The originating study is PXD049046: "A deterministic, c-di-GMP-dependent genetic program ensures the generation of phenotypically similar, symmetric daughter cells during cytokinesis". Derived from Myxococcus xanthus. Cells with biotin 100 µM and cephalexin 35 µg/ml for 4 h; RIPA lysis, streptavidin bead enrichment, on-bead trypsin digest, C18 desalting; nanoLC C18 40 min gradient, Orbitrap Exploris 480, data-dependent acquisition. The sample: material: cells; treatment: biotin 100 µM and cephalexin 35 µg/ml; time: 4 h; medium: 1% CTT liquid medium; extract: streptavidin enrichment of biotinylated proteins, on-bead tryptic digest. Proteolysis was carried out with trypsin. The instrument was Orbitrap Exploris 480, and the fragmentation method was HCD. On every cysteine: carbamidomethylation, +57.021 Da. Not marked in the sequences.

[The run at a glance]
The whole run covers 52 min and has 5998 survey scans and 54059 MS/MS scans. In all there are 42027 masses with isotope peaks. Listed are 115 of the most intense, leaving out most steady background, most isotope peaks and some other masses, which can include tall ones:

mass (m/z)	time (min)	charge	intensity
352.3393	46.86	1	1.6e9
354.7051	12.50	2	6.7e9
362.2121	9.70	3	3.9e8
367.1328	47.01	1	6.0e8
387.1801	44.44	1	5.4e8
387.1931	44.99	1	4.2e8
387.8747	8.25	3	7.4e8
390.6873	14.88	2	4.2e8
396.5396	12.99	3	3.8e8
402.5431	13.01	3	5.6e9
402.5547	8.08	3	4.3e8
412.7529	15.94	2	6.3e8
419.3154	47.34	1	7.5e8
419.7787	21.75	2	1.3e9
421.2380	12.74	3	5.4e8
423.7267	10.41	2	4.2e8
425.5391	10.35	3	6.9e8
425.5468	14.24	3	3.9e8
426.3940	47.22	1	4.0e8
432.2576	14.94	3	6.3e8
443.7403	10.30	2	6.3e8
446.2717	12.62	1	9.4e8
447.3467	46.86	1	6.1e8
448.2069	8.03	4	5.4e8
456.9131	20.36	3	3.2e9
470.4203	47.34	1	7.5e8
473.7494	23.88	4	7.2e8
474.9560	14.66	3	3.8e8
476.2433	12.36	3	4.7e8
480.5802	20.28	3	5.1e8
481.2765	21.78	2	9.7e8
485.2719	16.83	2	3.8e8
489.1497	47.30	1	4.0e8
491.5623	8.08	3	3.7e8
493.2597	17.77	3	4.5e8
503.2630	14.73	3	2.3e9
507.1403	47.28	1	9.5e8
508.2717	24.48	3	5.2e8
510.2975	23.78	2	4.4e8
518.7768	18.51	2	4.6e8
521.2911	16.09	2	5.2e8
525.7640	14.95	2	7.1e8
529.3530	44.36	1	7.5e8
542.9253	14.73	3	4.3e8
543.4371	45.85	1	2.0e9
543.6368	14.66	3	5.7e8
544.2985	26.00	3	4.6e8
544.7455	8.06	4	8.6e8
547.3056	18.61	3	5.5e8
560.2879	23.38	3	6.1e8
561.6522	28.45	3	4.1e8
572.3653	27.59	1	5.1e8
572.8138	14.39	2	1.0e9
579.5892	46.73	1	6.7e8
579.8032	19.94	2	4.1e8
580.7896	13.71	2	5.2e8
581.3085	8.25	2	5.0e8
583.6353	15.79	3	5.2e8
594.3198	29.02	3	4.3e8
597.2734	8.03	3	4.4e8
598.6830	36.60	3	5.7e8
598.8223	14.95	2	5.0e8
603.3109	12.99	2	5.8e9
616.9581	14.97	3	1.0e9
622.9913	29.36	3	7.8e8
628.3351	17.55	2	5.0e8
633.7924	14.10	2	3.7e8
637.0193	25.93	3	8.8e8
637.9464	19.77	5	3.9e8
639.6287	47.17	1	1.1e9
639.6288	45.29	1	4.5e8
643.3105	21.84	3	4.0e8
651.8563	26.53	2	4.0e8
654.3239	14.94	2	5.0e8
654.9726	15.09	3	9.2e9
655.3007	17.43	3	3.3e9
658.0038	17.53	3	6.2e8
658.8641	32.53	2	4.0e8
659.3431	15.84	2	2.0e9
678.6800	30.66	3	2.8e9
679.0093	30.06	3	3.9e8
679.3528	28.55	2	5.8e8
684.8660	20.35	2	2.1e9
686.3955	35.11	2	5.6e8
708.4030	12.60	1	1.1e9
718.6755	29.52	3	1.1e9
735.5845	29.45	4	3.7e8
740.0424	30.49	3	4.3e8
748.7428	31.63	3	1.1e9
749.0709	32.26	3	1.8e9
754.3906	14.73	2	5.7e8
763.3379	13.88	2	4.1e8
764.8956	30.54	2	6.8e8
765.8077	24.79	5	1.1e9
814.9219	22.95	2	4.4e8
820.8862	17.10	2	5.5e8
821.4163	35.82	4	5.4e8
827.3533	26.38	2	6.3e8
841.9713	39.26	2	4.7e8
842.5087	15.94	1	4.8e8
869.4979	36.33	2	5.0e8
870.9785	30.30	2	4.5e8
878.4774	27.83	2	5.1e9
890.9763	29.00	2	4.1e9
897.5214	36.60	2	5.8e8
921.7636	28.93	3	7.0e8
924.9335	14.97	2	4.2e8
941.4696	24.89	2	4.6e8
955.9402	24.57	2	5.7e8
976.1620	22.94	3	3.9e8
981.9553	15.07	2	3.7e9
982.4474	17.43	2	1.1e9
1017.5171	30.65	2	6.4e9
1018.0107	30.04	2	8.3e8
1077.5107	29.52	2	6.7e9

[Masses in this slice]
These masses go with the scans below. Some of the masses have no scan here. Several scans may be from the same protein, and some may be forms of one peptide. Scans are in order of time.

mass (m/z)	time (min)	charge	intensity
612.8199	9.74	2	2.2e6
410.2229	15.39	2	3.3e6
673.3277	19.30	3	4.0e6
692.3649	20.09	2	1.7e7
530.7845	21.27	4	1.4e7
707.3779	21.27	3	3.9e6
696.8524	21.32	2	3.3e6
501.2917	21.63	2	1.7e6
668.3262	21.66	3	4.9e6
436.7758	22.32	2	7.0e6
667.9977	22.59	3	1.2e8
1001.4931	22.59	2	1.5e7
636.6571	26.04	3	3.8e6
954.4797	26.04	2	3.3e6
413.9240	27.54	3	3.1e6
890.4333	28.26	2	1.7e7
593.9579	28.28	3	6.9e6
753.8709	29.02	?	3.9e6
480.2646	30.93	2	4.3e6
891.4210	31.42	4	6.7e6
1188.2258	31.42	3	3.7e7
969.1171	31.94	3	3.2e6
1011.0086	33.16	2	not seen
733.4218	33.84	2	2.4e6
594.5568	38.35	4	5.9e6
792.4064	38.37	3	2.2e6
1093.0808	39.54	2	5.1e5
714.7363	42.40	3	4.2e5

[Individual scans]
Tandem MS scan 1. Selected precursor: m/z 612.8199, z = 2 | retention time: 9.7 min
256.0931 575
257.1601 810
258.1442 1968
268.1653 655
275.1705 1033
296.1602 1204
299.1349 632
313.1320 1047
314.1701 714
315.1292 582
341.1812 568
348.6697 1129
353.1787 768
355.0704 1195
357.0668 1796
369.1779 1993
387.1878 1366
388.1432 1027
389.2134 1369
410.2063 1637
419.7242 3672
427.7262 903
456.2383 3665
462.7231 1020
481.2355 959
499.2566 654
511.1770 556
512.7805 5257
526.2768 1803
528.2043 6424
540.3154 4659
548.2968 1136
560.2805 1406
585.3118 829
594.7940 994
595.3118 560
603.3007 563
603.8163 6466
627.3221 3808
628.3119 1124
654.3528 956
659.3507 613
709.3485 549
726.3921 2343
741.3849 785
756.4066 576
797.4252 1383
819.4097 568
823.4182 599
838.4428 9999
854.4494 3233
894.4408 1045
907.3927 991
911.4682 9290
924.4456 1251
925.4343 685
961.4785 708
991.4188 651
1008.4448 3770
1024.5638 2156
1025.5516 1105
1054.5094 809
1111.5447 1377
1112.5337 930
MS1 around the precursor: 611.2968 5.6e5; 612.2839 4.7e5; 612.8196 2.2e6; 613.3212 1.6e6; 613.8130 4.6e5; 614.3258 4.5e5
Plausible peptides:
1) EALGGAVTHNQK - 99%
Labelled peaks:
y2-H2O: 257.1601
y2-NH3: 258.1442
y2: 275.1705
b3-H2O: 296.1602
b3: 314.1701
b4-H2O: 353.1787
y3: 389.2134
b5-H2O: 410.2063
y8^2: 427.7262
y9^2: 456.2383
b6-H2O: 481.2355
b6: 499.2566
y10^2: 512.7805
y4: 526.2768
y11^2: 548.2968
parent-H2O^2: 603.8163
y5: 627.3221
y6: 726.3921
y7: 797.4252
y8: 854.4494
y9-NH3: 894.4408
y9: 911.4682
y10: 1024.5638
Likely interfering peptide: IGSEPSNPPAGAK/2 at m/z 612.82, with b4 387.1878, y6 540.3154, y7 654.3528, y8 741.3849, y9 838.4428, y11 1054.5094, y12 1111.5447

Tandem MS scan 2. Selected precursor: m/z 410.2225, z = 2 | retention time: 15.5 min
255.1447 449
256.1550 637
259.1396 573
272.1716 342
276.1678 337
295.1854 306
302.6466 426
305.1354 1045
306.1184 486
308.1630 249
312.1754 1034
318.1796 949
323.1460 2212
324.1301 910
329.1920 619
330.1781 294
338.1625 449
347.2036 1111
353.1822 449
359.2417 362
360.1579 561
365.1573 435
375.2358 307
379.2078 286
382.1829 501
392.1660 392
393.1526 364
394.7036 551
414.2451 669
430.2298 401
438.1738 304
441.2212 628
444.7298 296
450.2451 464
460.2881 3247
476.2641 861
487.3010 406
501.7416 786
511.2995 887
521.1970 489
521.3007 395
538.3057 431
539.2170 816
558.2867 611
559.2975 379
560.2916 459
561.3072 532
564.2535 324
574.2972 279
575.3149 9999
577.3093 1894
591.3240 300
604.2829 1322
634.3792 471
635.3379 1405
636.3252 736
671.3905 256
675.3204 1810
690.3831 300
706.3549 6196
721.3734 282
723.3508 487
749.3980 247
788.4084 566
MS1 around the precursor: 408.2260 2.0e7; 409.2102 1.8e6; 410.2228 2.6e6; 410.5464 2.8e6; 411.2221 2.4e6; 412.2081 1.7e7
Plausible peptides:
1) IMDLATR - 99%
Labelled peaks:
y2-NH3: 259.1396
y2: 276.1678
y3-H2O: 329.1920
y3-NH3: 330.1781
y3: 347.2036
b3: 360.1579
y4: 460.2881
y5-NH3: 558.2867
y5: 575.3149
y6: 706.3549
Likely interfering peptide: EQLALAYEHR/3 at m/z 410.55, with y2 312.1754, y3 441.2212, y4 604.2829, y5 675.3204, y6 788.4084

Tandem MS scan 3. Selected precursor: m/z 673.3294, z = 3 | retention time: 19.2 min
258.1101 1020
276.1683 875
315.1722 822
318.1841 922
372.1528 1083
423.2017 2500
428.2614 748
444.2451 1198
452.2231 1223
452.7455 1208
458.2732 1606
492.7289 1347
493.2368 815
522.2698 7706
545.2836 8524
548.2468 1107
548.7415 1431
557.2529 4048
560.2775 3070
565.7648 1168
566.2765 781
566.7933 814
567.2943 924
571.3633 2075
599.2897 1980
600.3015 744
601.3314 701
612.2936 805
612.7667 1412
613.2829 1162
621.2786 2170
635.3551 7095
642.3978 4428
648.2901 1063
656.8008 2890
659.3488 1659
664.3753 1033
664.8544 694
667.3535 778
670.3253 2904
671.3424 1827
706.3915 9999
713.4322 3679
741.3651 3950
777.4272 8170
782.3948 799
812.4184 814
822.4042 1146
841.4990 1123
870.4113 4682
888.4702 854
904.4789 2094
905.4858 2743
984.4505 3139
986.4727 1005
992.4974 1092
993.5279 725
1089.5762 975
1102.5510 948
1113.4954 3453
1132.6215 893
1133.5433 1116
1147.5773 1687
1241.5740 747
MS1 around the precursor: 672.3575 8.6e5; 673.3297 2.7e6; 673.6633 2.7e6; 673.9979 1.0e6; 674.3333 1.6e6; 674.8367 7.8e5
Plausible peptides:
1) SGVAHFAAENEQAAIVM[Oxidation]TR - 99%
Labelled peaks:
int. EQ: 258.1101
y2: 276.1683
b4: 315.1722
y5^2: 318.1841
int. NEQ: 372.1528
y3: 423.2017
y8-H2O^2: 444.2451
b5: 452.2231
y4-CH4SO: 458.2732
b10^2: 492.7289
y4: 522.2698
b11-H2O^2: 548.2468
b11-NH3^2: 548.7415
b11^2: 557.2529
y10-NH3^2: 566.2765
b6: 599.2897
b12-NH3^2: 612.7667
b12^2: 621.2786
y5: 635.3551
b13-NH3^2: 648.2901
b13^2: 656.8008
b7: 670.3253
y6: 706.3915
y7-CH4SO: 713.4322
b8: 741.3651
y7: 777.4272
b9: 870.4113
y8-NH3: 888.4702
y8: 905.4858
b10: 984.4505
b11: 1113.4954
b12: 1241.5740

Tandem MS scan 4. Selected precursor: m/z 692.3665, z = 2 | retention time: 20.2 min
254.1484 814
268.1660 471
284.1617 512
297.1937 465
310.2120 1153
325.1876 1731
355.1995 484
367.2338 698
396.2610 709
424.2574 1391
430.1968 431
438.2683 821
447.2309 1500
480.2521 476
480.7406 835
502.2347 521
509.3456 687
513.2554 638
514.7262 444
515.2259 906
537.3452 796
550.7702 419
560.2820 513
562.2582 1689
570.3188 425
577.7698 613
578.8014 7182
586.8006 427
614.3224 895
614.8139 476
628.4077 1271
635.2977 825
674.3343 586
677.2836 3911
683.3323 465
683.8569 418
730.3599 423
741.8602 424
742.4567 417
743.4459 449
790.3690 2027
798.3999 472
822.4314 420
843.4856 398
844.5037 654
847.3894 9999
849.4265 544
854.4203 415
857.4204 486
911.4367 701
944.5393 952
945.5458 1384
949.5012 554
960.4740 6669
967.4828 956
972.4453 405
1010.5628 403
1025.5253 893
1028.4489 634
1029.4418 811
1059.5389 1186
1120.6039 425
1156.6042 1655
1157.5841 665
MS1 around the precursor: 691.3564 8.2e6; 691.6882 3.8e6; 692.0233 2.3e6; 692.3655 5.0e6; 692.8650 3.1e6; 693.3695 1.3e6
Plausible peptides:
1) VGAPVIGLN[Deamidated]DSGGAR - 99%
Labelled peaks:
int. APV: 268.1660
a4: 297.1937
int. PVI: 310.2120
b4: 325.1876
int. PVIG: 367.2338
a5: 396.2610
b5: 424.2574
y5: 447.2309
y10^2: 480.7406
a6: 509.3456
b6: 537.3452
y6: 562.2582
y12^2: 578.8014
y13^2: 614.3224
y7: 677.2836
parent-NH3^2: 683.8569
y8: 790.3690
y9: 847.3894
y10: 960.4740
y11: 1059.5389
y12: 1156.6042

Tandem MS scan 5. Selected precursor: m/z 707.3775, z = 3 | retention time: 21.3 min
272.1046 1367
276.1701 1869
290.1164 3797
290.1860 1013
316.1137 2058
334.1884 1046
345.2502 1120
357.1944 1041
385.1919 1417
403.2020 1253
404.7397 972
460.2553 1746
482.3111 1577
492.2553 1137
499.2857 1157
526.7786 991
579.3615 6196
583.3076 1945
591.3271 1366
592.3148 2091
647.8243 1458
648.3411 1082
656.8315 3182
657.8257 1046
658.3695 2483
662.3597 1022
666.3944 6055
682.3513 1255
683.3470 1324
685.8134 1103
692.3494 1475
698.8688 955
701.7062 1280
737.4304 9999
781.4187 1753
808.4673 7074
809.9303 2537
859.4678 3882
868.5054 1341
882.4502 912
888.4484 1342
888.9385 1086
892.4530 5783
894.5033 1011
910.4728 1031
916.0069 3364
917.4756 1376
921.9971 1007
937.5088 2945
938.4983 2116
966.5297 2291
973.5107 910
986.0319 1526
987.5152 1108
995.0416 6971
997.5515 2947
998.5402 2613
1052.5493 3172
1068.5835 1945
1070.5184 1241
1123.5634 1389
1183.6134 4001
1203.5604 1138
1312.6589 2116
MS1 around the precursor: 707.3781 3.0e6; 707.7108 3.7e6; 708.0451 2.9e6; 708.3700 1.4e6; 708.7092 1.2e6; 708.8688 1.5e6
Plausible peptides:
1) MGTLVRPLEADEAASPHVVK - 99%
Labelled peaks:
b3-H2O: 272.1046
b3: 290.1164
y5^2: 290.1860
int. EAD: 316.1137
int. PHV: 334.1884
y3: 345.2502
b4-H2O: 385.1919
b4: 403.2020
y8^2: 404.7397
y9-H2O^2: 460.2553
y4: 482.3111
y10^2: 526.7786
y5: 579.3615
b11-H2O^2: 583.3076
b11^2: 592.3148
b12-H2O^2: 647.8243
b12^2: 656.8315
b6: 658.3695
y6: 666.3944
y13^2: 683.3470
b13^2: 692.3494
parent-NH3^3: 701.7062
y7: 737.4304
y8: 808.4673
y15^2: 809.9303
y16^2: 859.4678
b8: 868.5054
b17^2: 888.4484
y17^2: 916.0069
y9: 937.5088
y18^2: 966.5297
y19-H2O^2: 986.0319
b19^2: 987.5152
y19^2: 995.0416
b9: 997.5515
y10: 1052.5493
b10: 1068.5835
y11: 1123.5634
b11: 1183.6134
b12: 1312.6589

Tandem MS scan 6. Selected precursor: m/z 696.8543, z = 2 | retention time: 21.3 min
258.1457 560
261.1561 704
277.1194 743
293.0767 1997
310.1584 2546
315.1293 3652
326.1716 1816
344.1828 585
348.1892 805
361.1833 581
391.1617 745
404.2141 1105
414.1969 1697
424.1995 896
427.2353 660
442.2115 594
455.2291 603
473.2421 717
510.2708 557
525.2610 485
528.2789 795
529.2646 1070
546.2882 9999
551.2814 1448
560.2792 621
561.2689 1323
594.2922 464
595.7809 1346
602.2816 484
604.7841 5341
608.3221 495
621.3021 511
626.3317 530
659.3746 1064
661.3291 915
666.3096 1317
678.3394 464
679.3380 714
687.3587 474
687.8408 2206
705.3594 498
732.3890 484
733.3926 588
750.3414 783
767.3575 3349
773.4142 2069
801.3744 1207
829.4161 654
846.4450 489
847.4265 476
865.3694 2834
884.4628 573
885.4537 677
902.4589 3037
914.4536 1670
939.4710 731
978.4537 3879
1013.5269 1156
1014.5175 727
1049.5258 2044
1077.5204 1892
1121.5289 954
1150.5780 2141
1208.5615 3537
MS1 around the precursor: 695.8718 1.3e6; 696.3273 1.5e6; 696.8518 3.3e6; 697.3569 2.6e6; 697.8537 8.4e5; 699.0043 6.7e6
Plausible peptides:
1) ELTFENIPTSNK - 99%
Labelled peaks:
y2: 261.1561
b3-H2O: 326.1716
b3: 344.1828
y3: 348.1892
int. FEN: 391.1617
b4-H2O: 473.2421
y9^2: 525.2610
y5-H2O: 528.2789
y5-NH3: 529.2646
y5: 546.2882
b5-H2O: 602.2816
y6: 659.3746
parent-H2O^2: 687.8408
y7: 773.4142
b7-H2O: 829.4161
b7: 847.4265
y8: 902.4589
y9: 1049.5258
y10: 1150.5780

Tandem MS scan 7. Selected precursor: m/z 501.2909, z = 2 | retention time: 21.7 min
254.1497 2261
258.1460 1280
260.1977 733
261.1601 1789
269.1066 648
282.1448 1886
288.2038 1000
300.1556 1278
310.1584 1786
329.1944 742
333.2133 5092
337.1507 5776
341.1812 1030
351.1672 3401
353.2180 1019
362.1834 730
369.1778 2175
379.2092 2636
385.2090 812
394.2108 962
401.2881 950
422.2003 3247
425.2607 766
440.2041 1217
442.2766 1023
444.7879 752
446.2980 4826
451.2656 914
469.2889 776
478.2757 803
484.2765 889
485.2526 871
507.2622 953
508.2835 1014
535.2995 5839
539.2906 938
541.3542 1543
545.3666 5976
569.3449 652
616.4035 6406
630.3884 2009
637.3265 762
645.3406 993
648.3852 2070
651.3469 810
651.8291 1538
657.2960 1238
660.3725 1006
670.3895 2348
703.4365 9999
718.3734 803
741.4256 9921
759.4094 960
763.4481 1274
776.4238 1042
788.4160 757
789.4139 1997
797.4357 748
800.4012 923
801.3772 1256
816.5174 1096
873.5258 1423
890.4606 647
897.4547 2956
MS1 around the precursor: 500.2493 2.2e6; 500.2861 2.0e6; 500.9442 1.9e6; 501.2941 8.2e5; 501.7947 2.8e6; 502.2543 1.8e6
Plausible peptides:
1) FIAEVIRPG - 90%
Labelled peaks:
b2: 261.1601
y3: 329.1944
y4: 442.2766
y6: 670.3895
y7: 741.4256
Likely interfering peptide: EPQLGVFGR/2 at m/z 501.77, with y3 379.2092, y4 478.2757, y5 535.2995, y6 648.3852

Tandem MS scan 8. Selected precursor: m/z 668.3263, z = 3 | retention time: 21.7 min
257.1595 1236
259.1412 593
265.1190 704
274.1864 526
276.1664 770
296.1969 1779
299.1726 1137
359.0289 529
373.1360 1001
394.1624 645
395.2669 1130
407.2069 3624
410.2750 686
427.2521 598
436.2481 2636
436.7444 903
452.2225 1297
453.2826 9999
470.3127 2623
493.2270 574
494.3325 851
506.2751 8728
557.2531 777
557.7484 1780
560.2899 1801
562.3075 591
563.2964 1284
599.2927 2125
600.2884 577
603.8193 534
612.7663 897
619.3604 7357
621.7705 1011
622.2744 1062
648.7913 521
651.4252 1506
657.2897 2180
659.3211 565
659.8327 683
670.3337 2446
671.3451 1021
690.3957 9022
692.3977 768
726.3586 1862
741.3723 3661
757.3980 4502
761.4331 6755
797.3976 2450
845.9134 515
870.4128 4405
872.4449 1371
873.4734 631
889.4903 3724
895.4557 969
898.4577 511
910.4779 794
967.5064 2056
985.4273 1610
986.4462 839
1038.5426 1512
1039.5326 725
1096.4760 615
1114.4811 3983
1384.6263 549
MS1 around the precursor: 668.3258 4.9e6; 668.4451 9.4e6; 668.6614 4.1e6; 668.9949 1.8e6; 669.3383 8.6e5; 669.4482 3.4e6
Against scan 3, this peptide measures about 15.01 Da lighter. The peaks in common include that scan's b5, b6, b7, b8, b9 and y2.
Plausible peptides:
1) SGVAHFAAEN[Deamidated]EQAAIVMTR - 99%
Labelled peaks:
y2-NH3: 259.1412
y2: 276.1664
int. N[Deamidated]EQ: 373.1360
y3: 407.2069
y8-H2O^2: 436.2481
b5: 452.2225
b10^2: 493.2270
y4: 506.2751
b11^2: 557.7484
b6: 599.2927
b12-H2O^2: 612.7663
y5: 619.3604
b12^2: 621.7705
b12^2 isotope: 622.2744
b13^2: 657.2897
b7: 670.3337
y6: 690.3957
b8: 741.3723
y7: 761.4331
b9: 870.4128
y8: 889.4903
b10: 985.4273
b11-H2O: 1096.4760
b11: 1114.4811
b14: 1384.6263

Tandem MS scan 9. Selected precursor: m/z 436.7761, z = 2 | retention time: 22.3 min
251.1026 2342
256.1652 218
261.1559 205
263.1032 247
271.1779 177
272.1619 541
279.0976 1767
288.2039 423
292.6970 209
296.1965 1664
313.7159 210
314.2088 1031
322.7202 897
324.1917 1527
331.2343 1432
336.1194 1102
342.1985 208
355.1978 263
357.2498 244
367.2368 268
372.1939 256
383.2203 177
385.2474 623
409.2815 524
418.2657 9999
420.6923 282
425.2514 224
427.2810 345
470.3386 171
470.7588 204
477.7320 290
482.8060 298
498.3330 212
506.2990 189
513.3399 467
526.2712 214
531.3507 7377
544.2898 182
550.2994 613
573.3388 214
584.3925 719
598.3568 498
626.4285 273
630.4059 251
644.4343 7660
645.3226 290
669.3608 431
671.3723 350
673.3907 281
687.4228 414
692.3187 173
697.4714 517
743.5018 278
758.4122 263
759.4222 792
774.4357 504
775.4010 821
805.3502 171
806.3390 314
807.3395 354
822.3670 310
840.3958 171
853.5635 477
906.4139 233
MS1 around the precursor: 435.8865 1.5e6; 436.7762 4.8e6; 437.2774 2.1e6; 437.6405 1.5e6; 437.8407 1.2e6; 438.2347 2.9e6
Plausible peptides:
1) EVLLSLAK - 99%
Labelled peaks:
int. SLA: 272.1619
y6-H2O^2: 313.7159
a3: 314.2088
y6^2: 322.7202
b3-H2O: 324.1917
y3: 331.2343
b3: 342.1985
int. LSLA: 385.2474
y4: 418.2657
y5-H2O: 513.3399
y5: 531.3507
y6-H2O: 626.4285
y6: 644.4343
y7: 743.5018

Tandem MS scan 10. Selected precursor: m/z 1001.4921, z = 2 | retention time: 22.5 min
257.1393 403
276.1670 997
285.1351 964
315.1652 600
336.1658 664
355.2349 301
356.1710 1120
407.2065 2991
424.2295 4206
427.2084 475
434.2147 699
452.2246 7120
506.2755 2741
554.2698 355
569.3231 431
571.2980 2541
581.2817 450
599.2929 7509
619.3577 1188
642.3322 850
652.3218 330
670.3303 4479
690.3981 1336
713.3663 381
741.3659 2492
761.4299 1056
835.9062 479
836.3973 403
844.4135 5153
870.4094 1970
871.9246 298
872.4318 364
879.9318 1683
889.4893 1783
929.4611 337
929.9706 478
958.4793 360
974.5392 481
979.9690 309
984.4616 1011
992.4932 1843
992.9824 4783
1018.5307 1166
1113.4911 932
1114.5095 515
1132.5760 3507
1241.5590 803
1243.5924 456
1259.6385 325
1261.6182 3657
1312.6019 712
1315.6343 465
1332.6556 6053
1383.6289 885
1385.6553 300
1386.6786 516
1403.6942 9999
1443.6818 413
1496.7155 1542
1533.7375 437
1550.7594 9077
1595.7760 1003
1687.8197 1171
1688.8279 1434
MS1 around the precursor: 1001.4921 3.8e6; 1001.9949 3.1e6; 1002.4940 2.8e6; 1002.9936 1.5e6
Compared with scan 8, the neutral mass is about 0.99 Da lighter. Recurring here: scan 8's b9, y2, y3, y4, y5, y6, y7 and y8. Moved by the same mass: that scan's b10 to 984.4616, b11 to 1113.4911, b14 to 1383.6289.
Plausible peptides:
1) SGVAHFAAENEQAAIVMTR - 99%
Labelled peaks:
int. HF-CO: 257.1393
y2: 276.1670
int. HF: 285.1351
b4: 315.1652
int. AAIV: 355.2349
int. AHF: 356.1710
y3: 407.2065
a5: 424.2295
int. AHFA: 427.2084
b5-H2O: 434.2147
b5: 452.2246
y4: 506.2755
a6: 571.2980
b6-H2O: 581.2817
b6: 599.2929
y5: 619.3577
a7: 642.3322
b7-H2O: 652.3218
b7: 670.3303
y6: 690.3981
b8: 741.3659
y7: 761.4299
y15-NH3^2: 835.9062
y15^2: 844.4135
b9: 870.4094
y16^2: 879.9318
y8: 889.4893
y17^2: 929.4611
y17^2 isotope: 929.9706
b10: 984.4616
parent-H2O^2: 992.4932
parent-NH3^2: 992.9824
y9: 1018.5307
b11: 1113.4911
y10: 1132.5760
b12: 1241.5590
y11: 1261.6182
b13: 1312.6019
y12-NH3: 1315.6343
y12: 1332.6556
b14: 1383.6289
y13-NH3: 1386.6786
y13: 1403.6942
b15: 1496.7155
y14-NH3: 1533.7375
y14: 1550.7594
b16: 1595.7760
y15: 1687.8197
y15 isotope: 1688.8279

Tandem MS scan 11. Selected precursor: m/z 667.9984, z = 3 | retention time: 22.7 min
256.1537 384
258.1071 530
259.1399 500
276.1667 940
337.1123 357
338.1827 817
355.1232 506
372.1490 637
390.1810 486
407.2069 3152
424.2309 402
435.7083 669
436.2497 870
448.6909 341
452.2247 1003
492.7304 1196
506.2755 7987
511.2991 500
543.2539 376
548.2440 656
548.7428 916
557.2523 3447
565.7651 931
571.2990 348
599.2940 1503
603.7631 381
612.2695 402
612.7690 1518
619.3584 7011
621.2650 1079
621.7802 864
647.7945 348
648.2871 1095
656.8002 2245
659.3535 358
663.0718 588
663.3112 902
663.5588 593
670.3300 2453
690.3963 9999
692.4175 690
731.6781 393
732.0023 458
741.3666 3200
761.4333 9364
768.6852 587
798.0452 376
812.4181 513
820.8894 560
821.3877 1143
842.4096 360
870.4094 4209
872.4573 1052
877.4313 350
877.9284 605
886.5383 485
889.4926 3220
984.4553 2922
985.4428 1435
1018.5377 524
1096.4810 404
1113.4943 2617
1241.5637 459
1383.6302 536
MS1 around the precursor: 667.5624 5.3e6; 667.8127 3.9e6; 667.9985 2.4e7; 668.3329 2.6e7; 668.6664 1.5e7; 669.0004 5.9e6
Same neutral mass as scan 10, in a different charge state and at about the same time. Shared peaks include scan 10's y2, y3, y4, y5, y6, y7, y8 and y9.
Plausible peptides:
1) SGVAHFAAENEQAAIVMTR - 99%
Labelled peaks:
int. EQ: 258.1071
y2-NH3: 259.1399
y2: 276.1667
int. NEQ: 372.1490
y3-NH3: 390.1810
y3: 407.2069
a5: 424.2309
b9^2: 435.7083
b5: 452.2247
b10^2: 492.7304
y4: 506.2755
b11-H2O^2: 548.2440
b11-NH3^2: 548.7428
b11^2: 557.2523
a6: 571.2990
b6: 599.2940
b12-H2O^2: 612.2695
b12-NH3^2: 612.7690
y5: 619.3584
b13-H2O^2: 647.7945
b13-NH3^2: 648.2871
b13^2: 656.8002
b7: 670.3300
y6: 690.3963
b8: 741.3666
y7: 761.4333
a9: 842.4096
b9: 870.4094
y8: 889.4926
b10: 984.4553
y9: 1018.5377
b11: 1113.4943
b12: 1241.5637
b14: 1383.6302

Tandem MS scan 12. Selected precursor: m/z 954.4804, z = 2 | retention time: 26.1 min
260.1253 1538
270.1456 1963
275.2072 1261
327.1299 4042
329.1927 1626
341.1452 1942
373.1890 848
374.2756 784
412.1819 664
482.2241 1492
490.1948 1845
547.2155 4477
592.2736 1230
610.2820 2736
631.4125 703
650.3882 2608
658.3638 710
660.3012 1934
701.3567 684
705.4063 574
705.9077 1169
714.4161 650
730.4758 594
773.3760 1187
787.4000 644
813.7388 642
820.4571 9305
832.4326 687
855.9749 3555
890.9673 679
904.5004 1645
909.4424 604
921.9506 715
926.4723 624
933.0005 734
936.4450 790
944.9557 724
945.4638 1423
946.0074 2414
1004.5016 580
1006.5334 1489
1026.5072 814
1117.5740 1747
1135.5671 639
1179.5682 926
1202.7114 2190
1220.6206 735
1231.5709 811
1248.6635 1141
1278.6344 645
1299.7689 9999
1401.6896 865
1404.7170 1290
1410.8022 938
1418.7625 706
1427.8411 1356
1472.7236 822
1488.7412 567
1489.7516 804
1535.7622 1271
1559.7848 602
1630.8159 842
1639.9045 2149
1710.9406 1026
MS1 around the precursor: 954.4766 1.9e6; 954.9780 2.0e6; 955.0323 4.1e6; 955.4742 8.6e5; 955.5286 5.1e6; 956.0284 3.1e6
Plausible peptides:
1) MIQMTSVLDVADNSGAKK - 90%
Labelled peaks:
y2: 275.2072
b3: 373.1890
y7-H2O: 701.3567
b7-H2O: 773.3760
y16^2: 832.4326
parent-H2O^2: 945.4638
y10: 1004.5016
y11: 1117.5740
y14: 1404.7170
y15: 1535.7622
Likely interfering peptide: TPAPDQPPFVEVGSIVKK/2 at m/z 955.02, with b3 270.1456, y3 374.2756, b5 482.2241, b6 610.2820, y6 631.4125, y7 730.4758, b11 1179.5682, y11 1202.7114, b12 1278.6344, y12 1299.7689, y15 1639.9045, y16 1710.9406

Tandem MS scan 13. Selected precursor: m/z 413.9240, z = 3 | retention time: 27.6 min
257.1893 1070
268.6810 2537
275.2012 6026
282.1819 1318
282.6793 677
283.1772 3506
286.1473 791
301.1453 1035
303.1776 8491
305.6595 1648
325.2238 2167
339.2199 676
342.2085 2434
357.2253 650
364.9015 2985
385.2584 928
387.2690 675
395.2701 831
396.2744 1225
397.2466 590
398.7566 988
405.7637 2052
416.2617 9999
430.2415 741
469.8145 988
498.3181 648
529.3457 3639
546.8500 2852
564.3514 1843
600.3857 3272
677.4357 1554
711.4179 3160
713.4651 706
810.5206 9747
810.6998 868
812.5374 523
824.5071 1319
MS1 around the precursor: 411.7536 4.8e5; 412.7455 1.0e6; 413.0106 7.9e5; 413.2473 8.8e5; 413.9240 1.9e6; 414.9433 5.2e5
Plausible peptides:
1) FPGKPLAIIAGR - 99%
Labelled peaks:
int. PLA: 282.1819
int. PGK: 283.1772
y3-NH3: 286.1473
y3: 303.1776
y11^3: 364.9015
y8-NH3^2: 397.2466
y8^2: 405.7637
y4: 416.2617
b4: 430.2415
y9^2: 469.8145
y10^2: 498.3181
y5: 529.3457
y11^2: 546.8500
int. PGKPLA: 564.3514
y6: 600.3857
b7: 711.4179
y7: 713.4651
y8: 810.5206
b8: 824.5071

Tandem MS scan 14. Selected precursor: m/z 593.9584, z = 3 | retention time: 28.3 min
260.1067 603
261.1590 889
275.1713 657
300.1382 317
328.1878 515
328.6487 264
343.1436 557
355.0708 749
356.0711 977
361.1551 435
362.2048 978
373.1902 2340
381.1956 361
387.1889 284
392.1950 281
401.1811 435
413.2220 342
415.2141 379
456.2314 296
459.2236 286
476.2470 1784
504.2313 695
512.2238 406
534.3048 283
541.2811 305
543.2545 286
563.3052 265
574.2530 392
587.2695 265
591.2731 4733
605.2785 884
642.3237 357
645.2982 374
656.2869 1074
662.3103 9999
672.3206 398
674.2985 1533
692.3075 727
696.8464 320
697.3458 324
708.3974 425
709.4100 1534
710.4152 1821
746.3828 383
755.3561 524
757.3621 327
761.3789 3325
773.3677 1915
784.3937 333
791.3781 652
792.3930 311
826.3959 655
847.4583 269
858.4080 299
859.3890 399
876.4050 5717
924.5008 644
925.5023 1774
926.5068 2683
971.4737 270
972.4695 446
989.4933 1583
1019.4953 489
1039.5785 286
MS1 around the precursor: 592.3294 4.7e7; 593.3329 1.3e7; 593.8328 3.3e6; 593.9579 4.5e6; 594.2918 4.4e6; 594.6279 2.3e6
Compared with scan 12, the neutral mass is about 128.09 Da lighter. Shared peaks include scan 12's b3. Moved by the same mass: that scan's y10 to 876.4050 (y9 here), y11 to 989.4933 (y10 here).
Plausible peptides:
1) MIQMTSVLDVADNSGAK - 99%
Labelled peaks:
int. QM: 260.1067
y3: 275.1713
int. VLD: 328.1878
int. QMT-H2O: 343.1436
int. QMT: 361.1551
y4: 362.2048
b3: 373.1902
y8^2: 381.1956
y5-NH3: 459.2236
y5: 476.2470
b4: 504.2313
b5-H2O: 587.2695
y6: 591.2731
b5: 605.2785
y7: 662.3103
b6-H2O: 674.2985
b6: 692.3075
y8: 761.3789
b7-H2O: 773.3677
b7: 791.3781
y9: 876.4050
y10-H2O: 971.4737
y10-NH3: 972.4695
y10: 989.4933
b9: 1019.4953

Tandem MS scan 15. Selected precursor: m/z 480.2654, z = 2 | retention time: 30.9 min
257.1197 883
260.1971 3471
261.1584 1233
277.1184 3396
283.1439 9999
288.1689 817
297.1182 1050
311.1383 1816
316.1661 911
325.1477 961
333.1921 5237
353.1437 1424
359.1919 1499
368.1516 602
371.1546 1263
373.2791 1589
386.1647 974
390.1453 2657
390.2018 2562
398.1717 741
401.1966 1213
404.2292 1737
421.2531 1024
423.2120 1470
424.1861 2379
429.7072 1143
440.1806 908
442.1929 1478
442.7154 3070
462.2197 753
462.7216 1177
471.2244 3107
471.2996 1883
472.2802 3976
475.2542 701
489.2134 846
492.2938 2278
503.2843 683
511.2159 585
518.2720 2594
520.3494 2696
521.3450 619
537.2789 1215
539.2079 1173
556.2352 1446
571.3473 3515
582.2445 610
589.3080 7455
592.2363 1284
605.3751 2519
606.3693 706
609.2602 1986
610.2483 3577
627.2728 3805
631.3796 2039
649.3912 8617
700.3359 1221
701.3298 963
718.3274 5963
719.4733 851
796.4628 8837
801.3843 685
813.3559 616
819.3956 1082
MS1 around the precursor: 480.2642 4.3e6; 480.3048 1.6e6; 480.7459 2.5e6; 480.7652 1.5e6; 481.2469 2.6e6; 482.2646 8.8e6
Plausible peptides:
1) YFEFLLK - 99%
Labelled peaks:
y2: 260.1971
a2: 283.1439
b2: 311.1383
y3: 373.2791
int. EFL: 390.2018
int. FEF: 424.1861
b3: 440.1806
int. EFLL: 503.2843
y4: 520.3494
y5-H2O: 631.3796
y5: 649.3912
b5: 700.3359
y6: 796.4628

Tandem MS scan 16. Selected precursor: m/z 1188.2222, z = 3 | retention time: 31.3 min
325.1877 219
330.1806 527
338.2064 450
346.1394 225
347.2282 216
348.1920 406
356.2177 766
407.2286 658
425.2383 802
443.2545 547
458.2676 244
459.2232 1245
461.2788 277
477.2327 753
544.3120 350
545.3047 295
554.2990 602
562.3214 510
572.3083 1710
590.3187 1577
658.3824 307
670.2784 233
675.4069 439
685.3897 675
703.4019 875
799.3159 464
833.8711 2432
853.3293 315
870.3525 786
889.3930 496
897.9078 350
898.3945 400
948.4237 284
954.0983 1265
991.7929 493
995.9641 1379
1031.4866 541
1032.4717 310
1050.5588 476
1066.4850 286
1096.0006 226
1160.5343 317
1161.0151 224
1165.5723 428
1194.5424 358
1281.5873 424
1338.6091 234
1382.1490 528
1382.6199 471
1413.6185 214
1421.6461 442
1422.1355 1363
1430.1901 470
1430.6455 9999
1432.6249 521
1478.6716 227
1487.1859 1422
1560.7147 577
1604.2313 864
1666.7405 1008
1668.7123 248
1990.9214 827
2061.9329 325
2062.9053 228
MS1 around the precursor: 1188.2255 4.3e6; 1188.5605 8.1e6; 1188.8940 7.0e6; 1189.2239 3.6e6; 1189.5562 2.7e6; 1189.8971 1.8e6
Plausible peptides:
1) ELLSFLPSNNQEEAPVQPCEDDAFRAEESLK - 99%
Labelled peaks:
int. PVQ: 325.1877
int. LSF-H2O: 330.1806
b3-H2O: 338.2064
y3: 347.2282
int. LSF: 348.1920
b3: 356.2177
b4-H2O: 425.2383
b4: 443.2545
y4-H2O: 458.2676
int. LLSF: 461.2788
a5: 562.3214
b5-H2O: 572.3083
b5: 590.3187
int. PSNNQE: 670.2784
a6: 675.4069
b6-H2O: 685.3897
b6: 703.4019
y14^2: 833.8711
y15-NH3^2: 889.3930
y15^2: 897.9078
y17^2: 995.9641
y18^2: 1031.4866
y9: 1050.5588
y19^2: 1096.0006
y20^2: 1160.5343
y10: 1165.5723
y22^2: 1281.5873
y23^2: 1338.6091
y25-H2O^2: 1421.6461
y25-NH3^2: 1422.1355
y25^2: 1430.6455
y26-NH3^2: 1478.6716
y26^2: 1487.1859
y27^2: 1560.7147
y28^2: 1604.2313
y14: 1666.7405
y17: 1990.9214
y18: 2061.9329

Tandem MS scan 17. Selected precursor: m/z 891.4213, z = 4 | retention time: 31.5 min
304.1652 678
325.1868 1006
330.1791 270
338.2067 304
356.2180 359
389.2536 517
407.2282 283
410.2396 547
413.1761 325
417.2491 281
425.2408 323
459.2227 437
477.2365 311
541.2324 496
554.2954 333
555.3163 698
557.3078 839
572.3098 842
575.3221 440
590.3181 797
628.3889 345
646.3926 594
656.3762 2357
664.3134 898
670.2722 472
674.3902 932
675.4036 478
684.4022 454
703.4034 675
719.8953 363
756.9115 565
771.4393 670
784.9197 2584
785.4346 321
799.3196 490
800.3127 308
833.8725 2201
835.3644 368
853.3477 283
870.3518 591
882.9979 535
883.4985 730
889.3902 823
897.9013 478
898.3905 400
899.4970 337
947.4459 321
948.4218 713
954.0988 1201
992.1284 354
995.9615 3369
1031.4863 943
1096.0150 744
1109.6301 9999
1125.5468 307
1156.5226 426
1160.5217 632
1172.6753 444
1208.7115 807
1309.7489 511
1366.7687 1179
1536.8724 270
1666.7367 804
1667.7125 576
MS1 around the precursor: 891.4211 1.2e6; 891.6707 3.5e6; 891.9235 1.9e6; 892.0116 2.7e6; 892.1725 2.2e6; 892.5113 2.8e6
Same neutral mass as scan 16, at another charge and at about the same time. Recurring here: that scan's b5, b6, y14, y14^2, y15^2, y17^2, y18^2 and y20^2.
Plausible peptides:
1) ELLSFLPSNNQEEAPVQPCEDDAFRAEESLK - 90%
Labelled peaks:
int. PVQ: 325.1868
b3-H2O: 338.2067
b3: 356.2180
int. PSNN: 413.1761
b4-H2O: 425.2408
int. PSNNQ: 541.2324
b5-H2O: 572.3098
b5: 590.3181
y17^3: 664.3134
a6: 675.4036
b6: 703.4034
y14^2: 833.8725
y15-NH3^2: 889.3902
y15^2: 897.9013
y25^3: 954.0988
y17^2: 995.9615
y18^2: 1031.4863
y20^2: 1160.5217
y14: 1666.7367
Likely interfering peptide: FVGLGTVPLQSPELAVR/2 at m/z 892.01, with b3 304.1652, b4 417.2491, b6 575.3221, b7 674.3902, y6 684.4022, b8 771.4393, y8 899.4970, y10 1109.6301, y12 1309.7489, y13 1366.7687, y15 1536.8724

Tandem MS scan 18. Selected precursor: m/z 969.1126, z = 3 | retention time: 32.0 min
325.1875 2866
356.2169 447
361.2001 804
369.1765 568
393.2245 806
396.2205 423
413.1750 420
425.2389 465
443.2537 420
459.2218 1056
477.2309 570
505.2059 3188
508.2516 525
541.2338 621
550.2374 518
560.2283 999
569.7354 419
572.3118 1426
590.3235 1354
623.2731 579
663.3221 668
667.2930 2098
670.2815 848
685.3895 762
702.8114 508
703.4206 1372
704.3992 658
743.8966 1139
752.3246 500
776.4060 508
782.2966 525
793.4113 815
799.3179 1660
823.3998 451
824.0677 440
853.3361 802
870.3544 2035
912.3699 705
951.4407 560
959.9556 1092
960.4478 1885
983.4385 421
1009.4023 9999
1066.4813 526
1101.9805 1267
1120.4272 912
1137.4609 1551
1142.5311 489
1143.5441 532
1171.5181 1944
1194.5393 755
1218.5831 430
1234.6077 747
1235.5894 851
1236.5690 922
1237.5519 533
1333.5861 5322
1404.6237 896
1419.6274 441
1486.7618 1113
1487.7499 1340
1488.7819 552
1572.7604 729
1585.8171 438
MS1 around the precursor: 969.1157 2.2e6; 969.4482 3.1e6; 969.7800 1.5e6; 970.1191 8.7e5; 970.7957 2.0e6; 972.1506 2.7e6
Relative to scan 16, the neutral mass is about 657.33 Da lighter. Recurring here: scan 16's b3, b4 and b5. Shifted by that mass, divided by the ion's charge: scan 16's y9 to 393.2245 (y3 here), y10 to 508.2516 (y4 here), y14 to 1009.4023 (y8 here), y14^2 to 505.2059 (y8^2 here), y17 to 1333.5861 (y11 here).
Plausible peptides:
1) ELLSFLPSNNQEEAPVQPCEDDAFR - 99%
Labelled peaks:
int. PVQ: 325.1875
b3: 356.2169
y3: 393.2245
int. PSNN: 413.1750
b4-H2O: 425.2389
b4: 443.2537
y8^2: 505.2059
y4: 508.2516
int. PSNNQ: 541.2338
y9-H2O^2: 560.2283
b5-H2O: 572.3118
b5: 590.3235
y5: 623.2731
y11^2: 667.2930
int. PSNNQE: 670.2815
b6-H2O: 685.3895
y12^2: 702.8114
y6: 752.3246
y8: 1009.4023
y19^2: 1101.9805
y9-NH3: 1120.4272
y9: 1137.4609
y11: 1333.5861
y12: 1404.6237
b14: 1572.7604

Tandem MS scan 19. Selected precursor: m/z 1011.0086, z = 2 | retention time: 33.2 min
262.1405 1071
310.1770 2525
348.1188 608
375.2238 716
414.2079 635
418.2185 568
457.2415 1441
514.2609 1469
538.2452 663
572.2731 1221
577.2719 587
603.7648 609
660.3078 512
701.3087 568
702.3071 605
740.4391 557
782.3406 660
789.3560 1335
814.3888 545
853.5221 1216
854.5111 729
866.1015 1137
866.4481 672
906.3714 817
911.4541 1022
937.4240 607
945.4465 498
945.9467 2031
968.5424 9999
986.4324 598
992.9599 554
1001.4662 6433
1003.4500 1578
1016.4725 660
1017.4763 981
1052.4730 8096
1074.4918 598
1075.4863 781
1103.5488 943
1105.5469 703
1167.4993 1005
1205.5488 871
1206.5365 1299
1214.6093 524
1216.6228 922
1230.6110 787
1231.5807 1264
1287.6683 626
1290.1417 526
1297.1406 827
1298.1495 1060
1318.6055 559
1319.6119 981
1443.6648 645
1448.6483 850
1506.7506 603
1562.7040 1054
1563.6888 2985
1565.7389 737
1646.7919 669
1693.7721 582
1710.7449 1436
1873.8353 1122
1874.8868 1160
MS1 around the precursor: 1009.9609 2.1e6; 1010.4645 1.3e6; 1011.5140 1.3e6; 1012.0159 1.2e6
Plausible peptides:
1) ERIDLLLDPGSFCELDK selected as M+1 - 85%
Labelled peaks:
y2: 262.1405
y3: 375.2238
b4: 514.2609
b14-H2O^2: 814.3888
b7: 853.5221
b8: 968.5424
y9: 1052.4730
y10: 1167.4993
y13: 1506.7506

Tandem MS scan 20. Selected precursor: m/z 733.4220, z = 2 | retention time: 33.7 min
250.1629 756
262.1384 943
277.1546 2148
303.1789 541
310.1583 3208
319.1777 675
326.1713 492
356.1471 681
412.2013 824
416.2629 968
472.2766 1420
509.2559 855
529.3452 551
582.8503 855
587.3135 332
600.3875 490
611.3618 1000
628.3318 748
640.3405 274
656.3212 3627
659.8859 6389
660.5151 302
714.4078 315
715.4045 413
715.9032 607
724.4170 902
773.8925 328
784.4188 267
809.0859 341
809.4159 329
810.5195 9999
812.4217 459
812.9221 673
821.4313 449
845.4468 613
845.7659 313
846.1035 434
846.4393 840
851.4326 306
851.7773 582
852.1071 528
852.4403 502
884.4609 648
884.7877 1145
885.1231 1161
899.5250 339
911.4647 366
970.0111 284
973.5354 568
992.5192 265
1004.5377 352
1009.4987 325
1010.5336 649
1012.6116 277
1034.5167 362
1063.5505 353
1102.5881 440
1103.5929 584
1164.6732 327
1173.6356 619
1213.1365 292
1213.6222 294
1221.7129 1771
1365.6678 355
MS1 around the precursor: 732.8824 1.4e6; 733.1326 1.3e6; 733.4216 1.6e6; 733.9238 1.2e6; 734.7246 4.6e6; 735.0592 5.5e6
Against scan 13, this peptide measures about 226.08 Da heavier. The peaks in common include scan 13's y3, y4, y5, y6 and y8. Moved by the same mass, divided by the ion's charge: that scan's b4 to 656.3212, y9^2 to 582.8503, y10^2 to 611.3618, y11^2 to 659.8859.
Plausible peptides:
1) FPGK[Biotin]PLAIIAGR - 90%
Labelled peaks:
y3: 303.1789
int. GK[Biotin]: 412.2013
y4: 416.2629
int. PGK[Biotin]: 509.2559
y5: 529.3452
y9^2: 582.8503
y6: 600.3875
y10^2: 611.3618
a4: 628.3318
b4: 656.3212
y11^2: 659.8859
parent-H2O^2: 724.4170
y8: 810.5195
y10: 1221.7129

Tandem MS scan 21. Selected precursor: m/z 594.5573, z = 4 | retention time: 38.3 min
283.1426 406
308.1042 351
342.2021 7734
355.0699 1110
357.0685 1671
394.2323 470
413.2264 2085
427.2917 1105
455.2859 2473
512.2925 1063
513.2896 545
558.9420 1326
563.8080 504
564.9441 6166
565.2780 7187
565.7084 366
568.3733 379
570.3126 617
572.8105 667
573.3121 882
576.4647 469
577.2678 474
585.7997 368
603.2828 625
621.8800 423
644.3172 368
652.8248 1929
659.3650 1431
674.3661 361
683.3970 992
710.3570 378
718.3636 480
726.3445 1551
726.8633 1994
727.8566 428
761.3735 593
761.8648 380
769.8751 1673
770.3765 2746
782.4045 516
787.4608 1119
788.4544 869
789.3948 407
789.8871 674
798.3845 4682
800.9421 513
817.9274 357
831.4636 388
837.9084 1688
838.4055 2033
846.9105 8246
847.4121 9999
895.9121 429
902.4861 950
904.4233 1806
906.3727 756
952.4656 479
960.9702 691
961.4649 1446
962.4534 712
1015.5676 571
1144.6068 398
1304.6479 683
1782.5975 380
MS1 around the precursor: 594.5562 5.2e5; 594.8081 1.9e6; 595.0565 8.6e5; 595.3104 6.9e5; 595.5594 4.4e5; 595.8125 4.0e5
Plausible peptides:
1) IDLLLDPGSFCELDKFVTHR - 99%
Labelled peaks:
int. FC: 308.1042
b3: 342.2021
y6^2: 394.2323
y3: 413.2264
a4: 427.2917
b4: 455.2859
y4: 512.2925
y9-H2O^2: 563.8080
y14^3: 564.9441
y14^3 isotope: 565.2780
b5: 568.3733
y9^2: 572.8105
y9^2 isotope: 573.3121
y15^3: 603.2828
y10-NH3^2: 644.3172
y10^2: 652.8248
y5: 659.3650
b6: 683.3970
y12^2: 769.8751
y12^2 isotope: 770.3765
y6: 787.4608
y13^2: 798.3845
y14-H2O^2: 837.9084
y14-NH3^2: 838.4055
y14^2: 846.9105
y14^2 isotope: 847.4121
y15-NH3^2: 895.9121
y7: 902.4861
y15^2: 904.4233
y16-NH3^2: 952.4656
y16^2: 960.9702
y16^2 isotope: 961.4649
y8: 1015.5676
y9: 1144.6068
y10: 1304.6479

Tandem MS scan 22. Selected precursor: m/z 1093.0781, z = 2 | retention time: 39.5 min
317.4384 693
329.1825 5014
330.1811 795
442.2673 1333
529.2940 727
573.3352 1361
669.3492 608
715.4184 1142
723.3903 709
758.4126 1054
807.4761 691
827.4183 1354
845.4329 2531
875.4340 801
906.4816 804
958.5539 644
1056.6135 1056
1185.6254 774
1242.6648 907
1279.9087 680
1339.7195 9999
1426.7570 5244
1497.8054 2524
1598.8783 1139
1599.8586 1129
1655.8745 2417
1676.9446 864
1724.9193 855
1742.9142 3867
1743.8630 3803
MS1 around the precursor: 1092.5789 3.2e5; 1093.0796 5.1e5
Plausible peptides:
1) SQLLSGTASPGEVLEAAGDLLR selected as M+1 - 99%
Labelled peaks:
b3: 329.1825
b4: 442.2673
b5: 529.2940
y5: 573.3352
b7-H2O: 669.3492
y7: 715.4184
b8: 758.4126
b9-H2O: 827.4183
b9: 845.4329
y10: 1056.6135
y11: 1185.6254
y12: 1242.6648
y13: 1339.7195
y14: 1426.7570
y15: 1497.8054
y17: 1655.8745
y18: 1742.9142

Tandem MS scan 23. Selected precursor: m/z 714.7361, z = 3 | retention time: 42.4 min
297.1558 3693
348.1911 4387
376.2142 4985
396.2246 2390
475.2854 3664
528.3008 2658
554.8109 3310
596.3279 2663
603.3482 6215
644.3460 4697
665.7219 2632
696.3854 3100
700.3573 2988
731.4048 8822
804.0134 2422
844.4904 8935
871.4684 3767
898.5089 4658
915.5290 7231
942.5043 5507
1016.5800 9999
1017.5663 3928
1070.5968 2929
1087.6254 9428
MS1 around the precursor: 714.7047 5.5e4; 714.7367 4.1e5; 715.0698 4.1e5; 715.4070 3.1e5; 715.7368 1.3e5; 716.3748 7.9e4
Plausible peptides:
1) VFTPAQVQALATALQQVTQK - 99%
Labelled peaks:
int. PAQ: 297.1558
b3: 348.1911
y3: 376.2142
int. PAQV: 396.2246
y4: 475.2854
y5: 603.3482
b6: 644.3460
y6: 731.4048
y7: 844.4904
b8: 871.4684
y8-NH3: 898.5089
y8: 915.5290
b9: 942.5043
y9: 1016.5800
y10-NH3: 1070.5968
y10: 1087.6254

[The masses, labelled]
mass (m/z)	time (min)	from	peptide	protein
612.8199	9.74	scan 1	EALGGAVTHNQK	pccB
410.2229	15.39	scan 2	IMDLATR	pccB
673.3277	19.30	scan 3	SGVAHFAAENEQAAIVM[Oxidation]TR	pccB
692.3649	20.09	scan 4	VGAPVIGLN[Deamidated]DSGGAR	pccB
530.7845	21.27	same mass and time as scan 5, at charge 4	MGTLVRPLEADEAASPHVVK	kdsB
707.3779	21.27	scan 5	MGTLVRPLEADEAASPHVVK	kdsB
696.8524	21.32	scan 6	ELTFENIPTSNK	Uncharacterized protein (A0AAE6FYQ2)
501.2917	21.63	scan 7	FIAEVIRPG	Uncharacterized protein (A0AAE6FYQ2)
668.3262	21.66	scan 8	SGVAHFAAEN[Deamidated]EQAAIVMTR	pccB
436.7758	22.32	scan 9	EVLLSLAK	kdsB
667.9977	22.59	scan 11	SGVAHFAAENEQAAIVMTR	pccB
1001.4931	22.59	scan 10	SGVAHFAAENEQAAIVMTR	pccB
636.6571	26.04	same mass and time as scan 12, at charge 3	MIQMTSVLDVADNSGAKK	rplN
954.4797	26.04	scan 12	MIQMTSVLDVADNSGAKK	rplN
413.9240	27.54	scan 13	FPGKPLAIIAGR	kdsB
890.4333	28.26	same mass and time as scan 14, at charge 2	MIQMTSVLDVADNSGAK	rplN
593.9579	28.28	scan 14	MIQMTSVLDVADNSGAK	rplN
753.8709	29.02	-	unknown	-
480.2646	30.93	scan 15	YFEFLLK	Uncharacterized protein (A0AAE6FYQ2)
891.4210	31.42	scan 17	ELLSFLPSNNQEEAPVQPCEDDAFRAEESLK	pccB
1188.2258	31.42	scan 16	ELLSFLPSNNQEEAPVQPCEDDAFRAEESLK	pccB
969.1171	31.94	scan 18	ELLSFLPSNNQEEAPVQPCEDDAFR	pccB
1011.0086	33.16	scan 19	ERIDLLLDPGSFCELDK selected as M+1	pccB
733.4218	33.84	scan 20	FPGK[Biotin]PLAIIAGR	kdsB
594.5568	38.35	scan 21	IDLLLDPGSFCELDKFVTHR	pccB
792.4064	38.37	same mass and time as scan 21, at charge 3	IDLLLDPGSFCELDKFVTHR	pccB
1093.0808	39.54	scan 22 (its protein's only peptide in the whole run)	SQLLSGTASPGEVLEAAGDLLR selected as M+1	Zinc-finger domain-containing protein (A0AAE6KR38) (rests on one peptide)
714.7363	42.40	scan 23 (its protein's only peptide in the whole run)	VFTPAQVQALATALQQVTQK	DUF1877 family protein (A0A7Y4N8Z1) (rests on one peptide)

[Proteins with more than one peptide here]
- Scans 1, 2, 3, 4, 8, 10, 11, 16, 17, 18, 19 and 21: 8 peptides of Propionyl-CoA carboxylase beta chain (pccB, Q1DDA0). These scans cover residues 43-64, 117-138 and 215-276 of its 520 residues.
- Scans 5, 9, 13 and 20: 3 peptides of 3-deoxy-manno-octulosonate cytidylyltransferase (kdsB, Q1DDB3). These scans cover residues 19-30, 125-144 and 185-192 of its 246 residues.
- Scans 6, 7 and 15: 3 peptides of Uncharacterized protein (BHS09_12110, A0AAE6FYQ2). These scans cover residues 25-31, 90-101 and 167-175 of its 175 residues.
- Scans 12 and 14: 2 peptides of Large ribosomal subunit protein uL14 (rplN, Q1D765). These scans cover residues 1-18 of its 122 residues.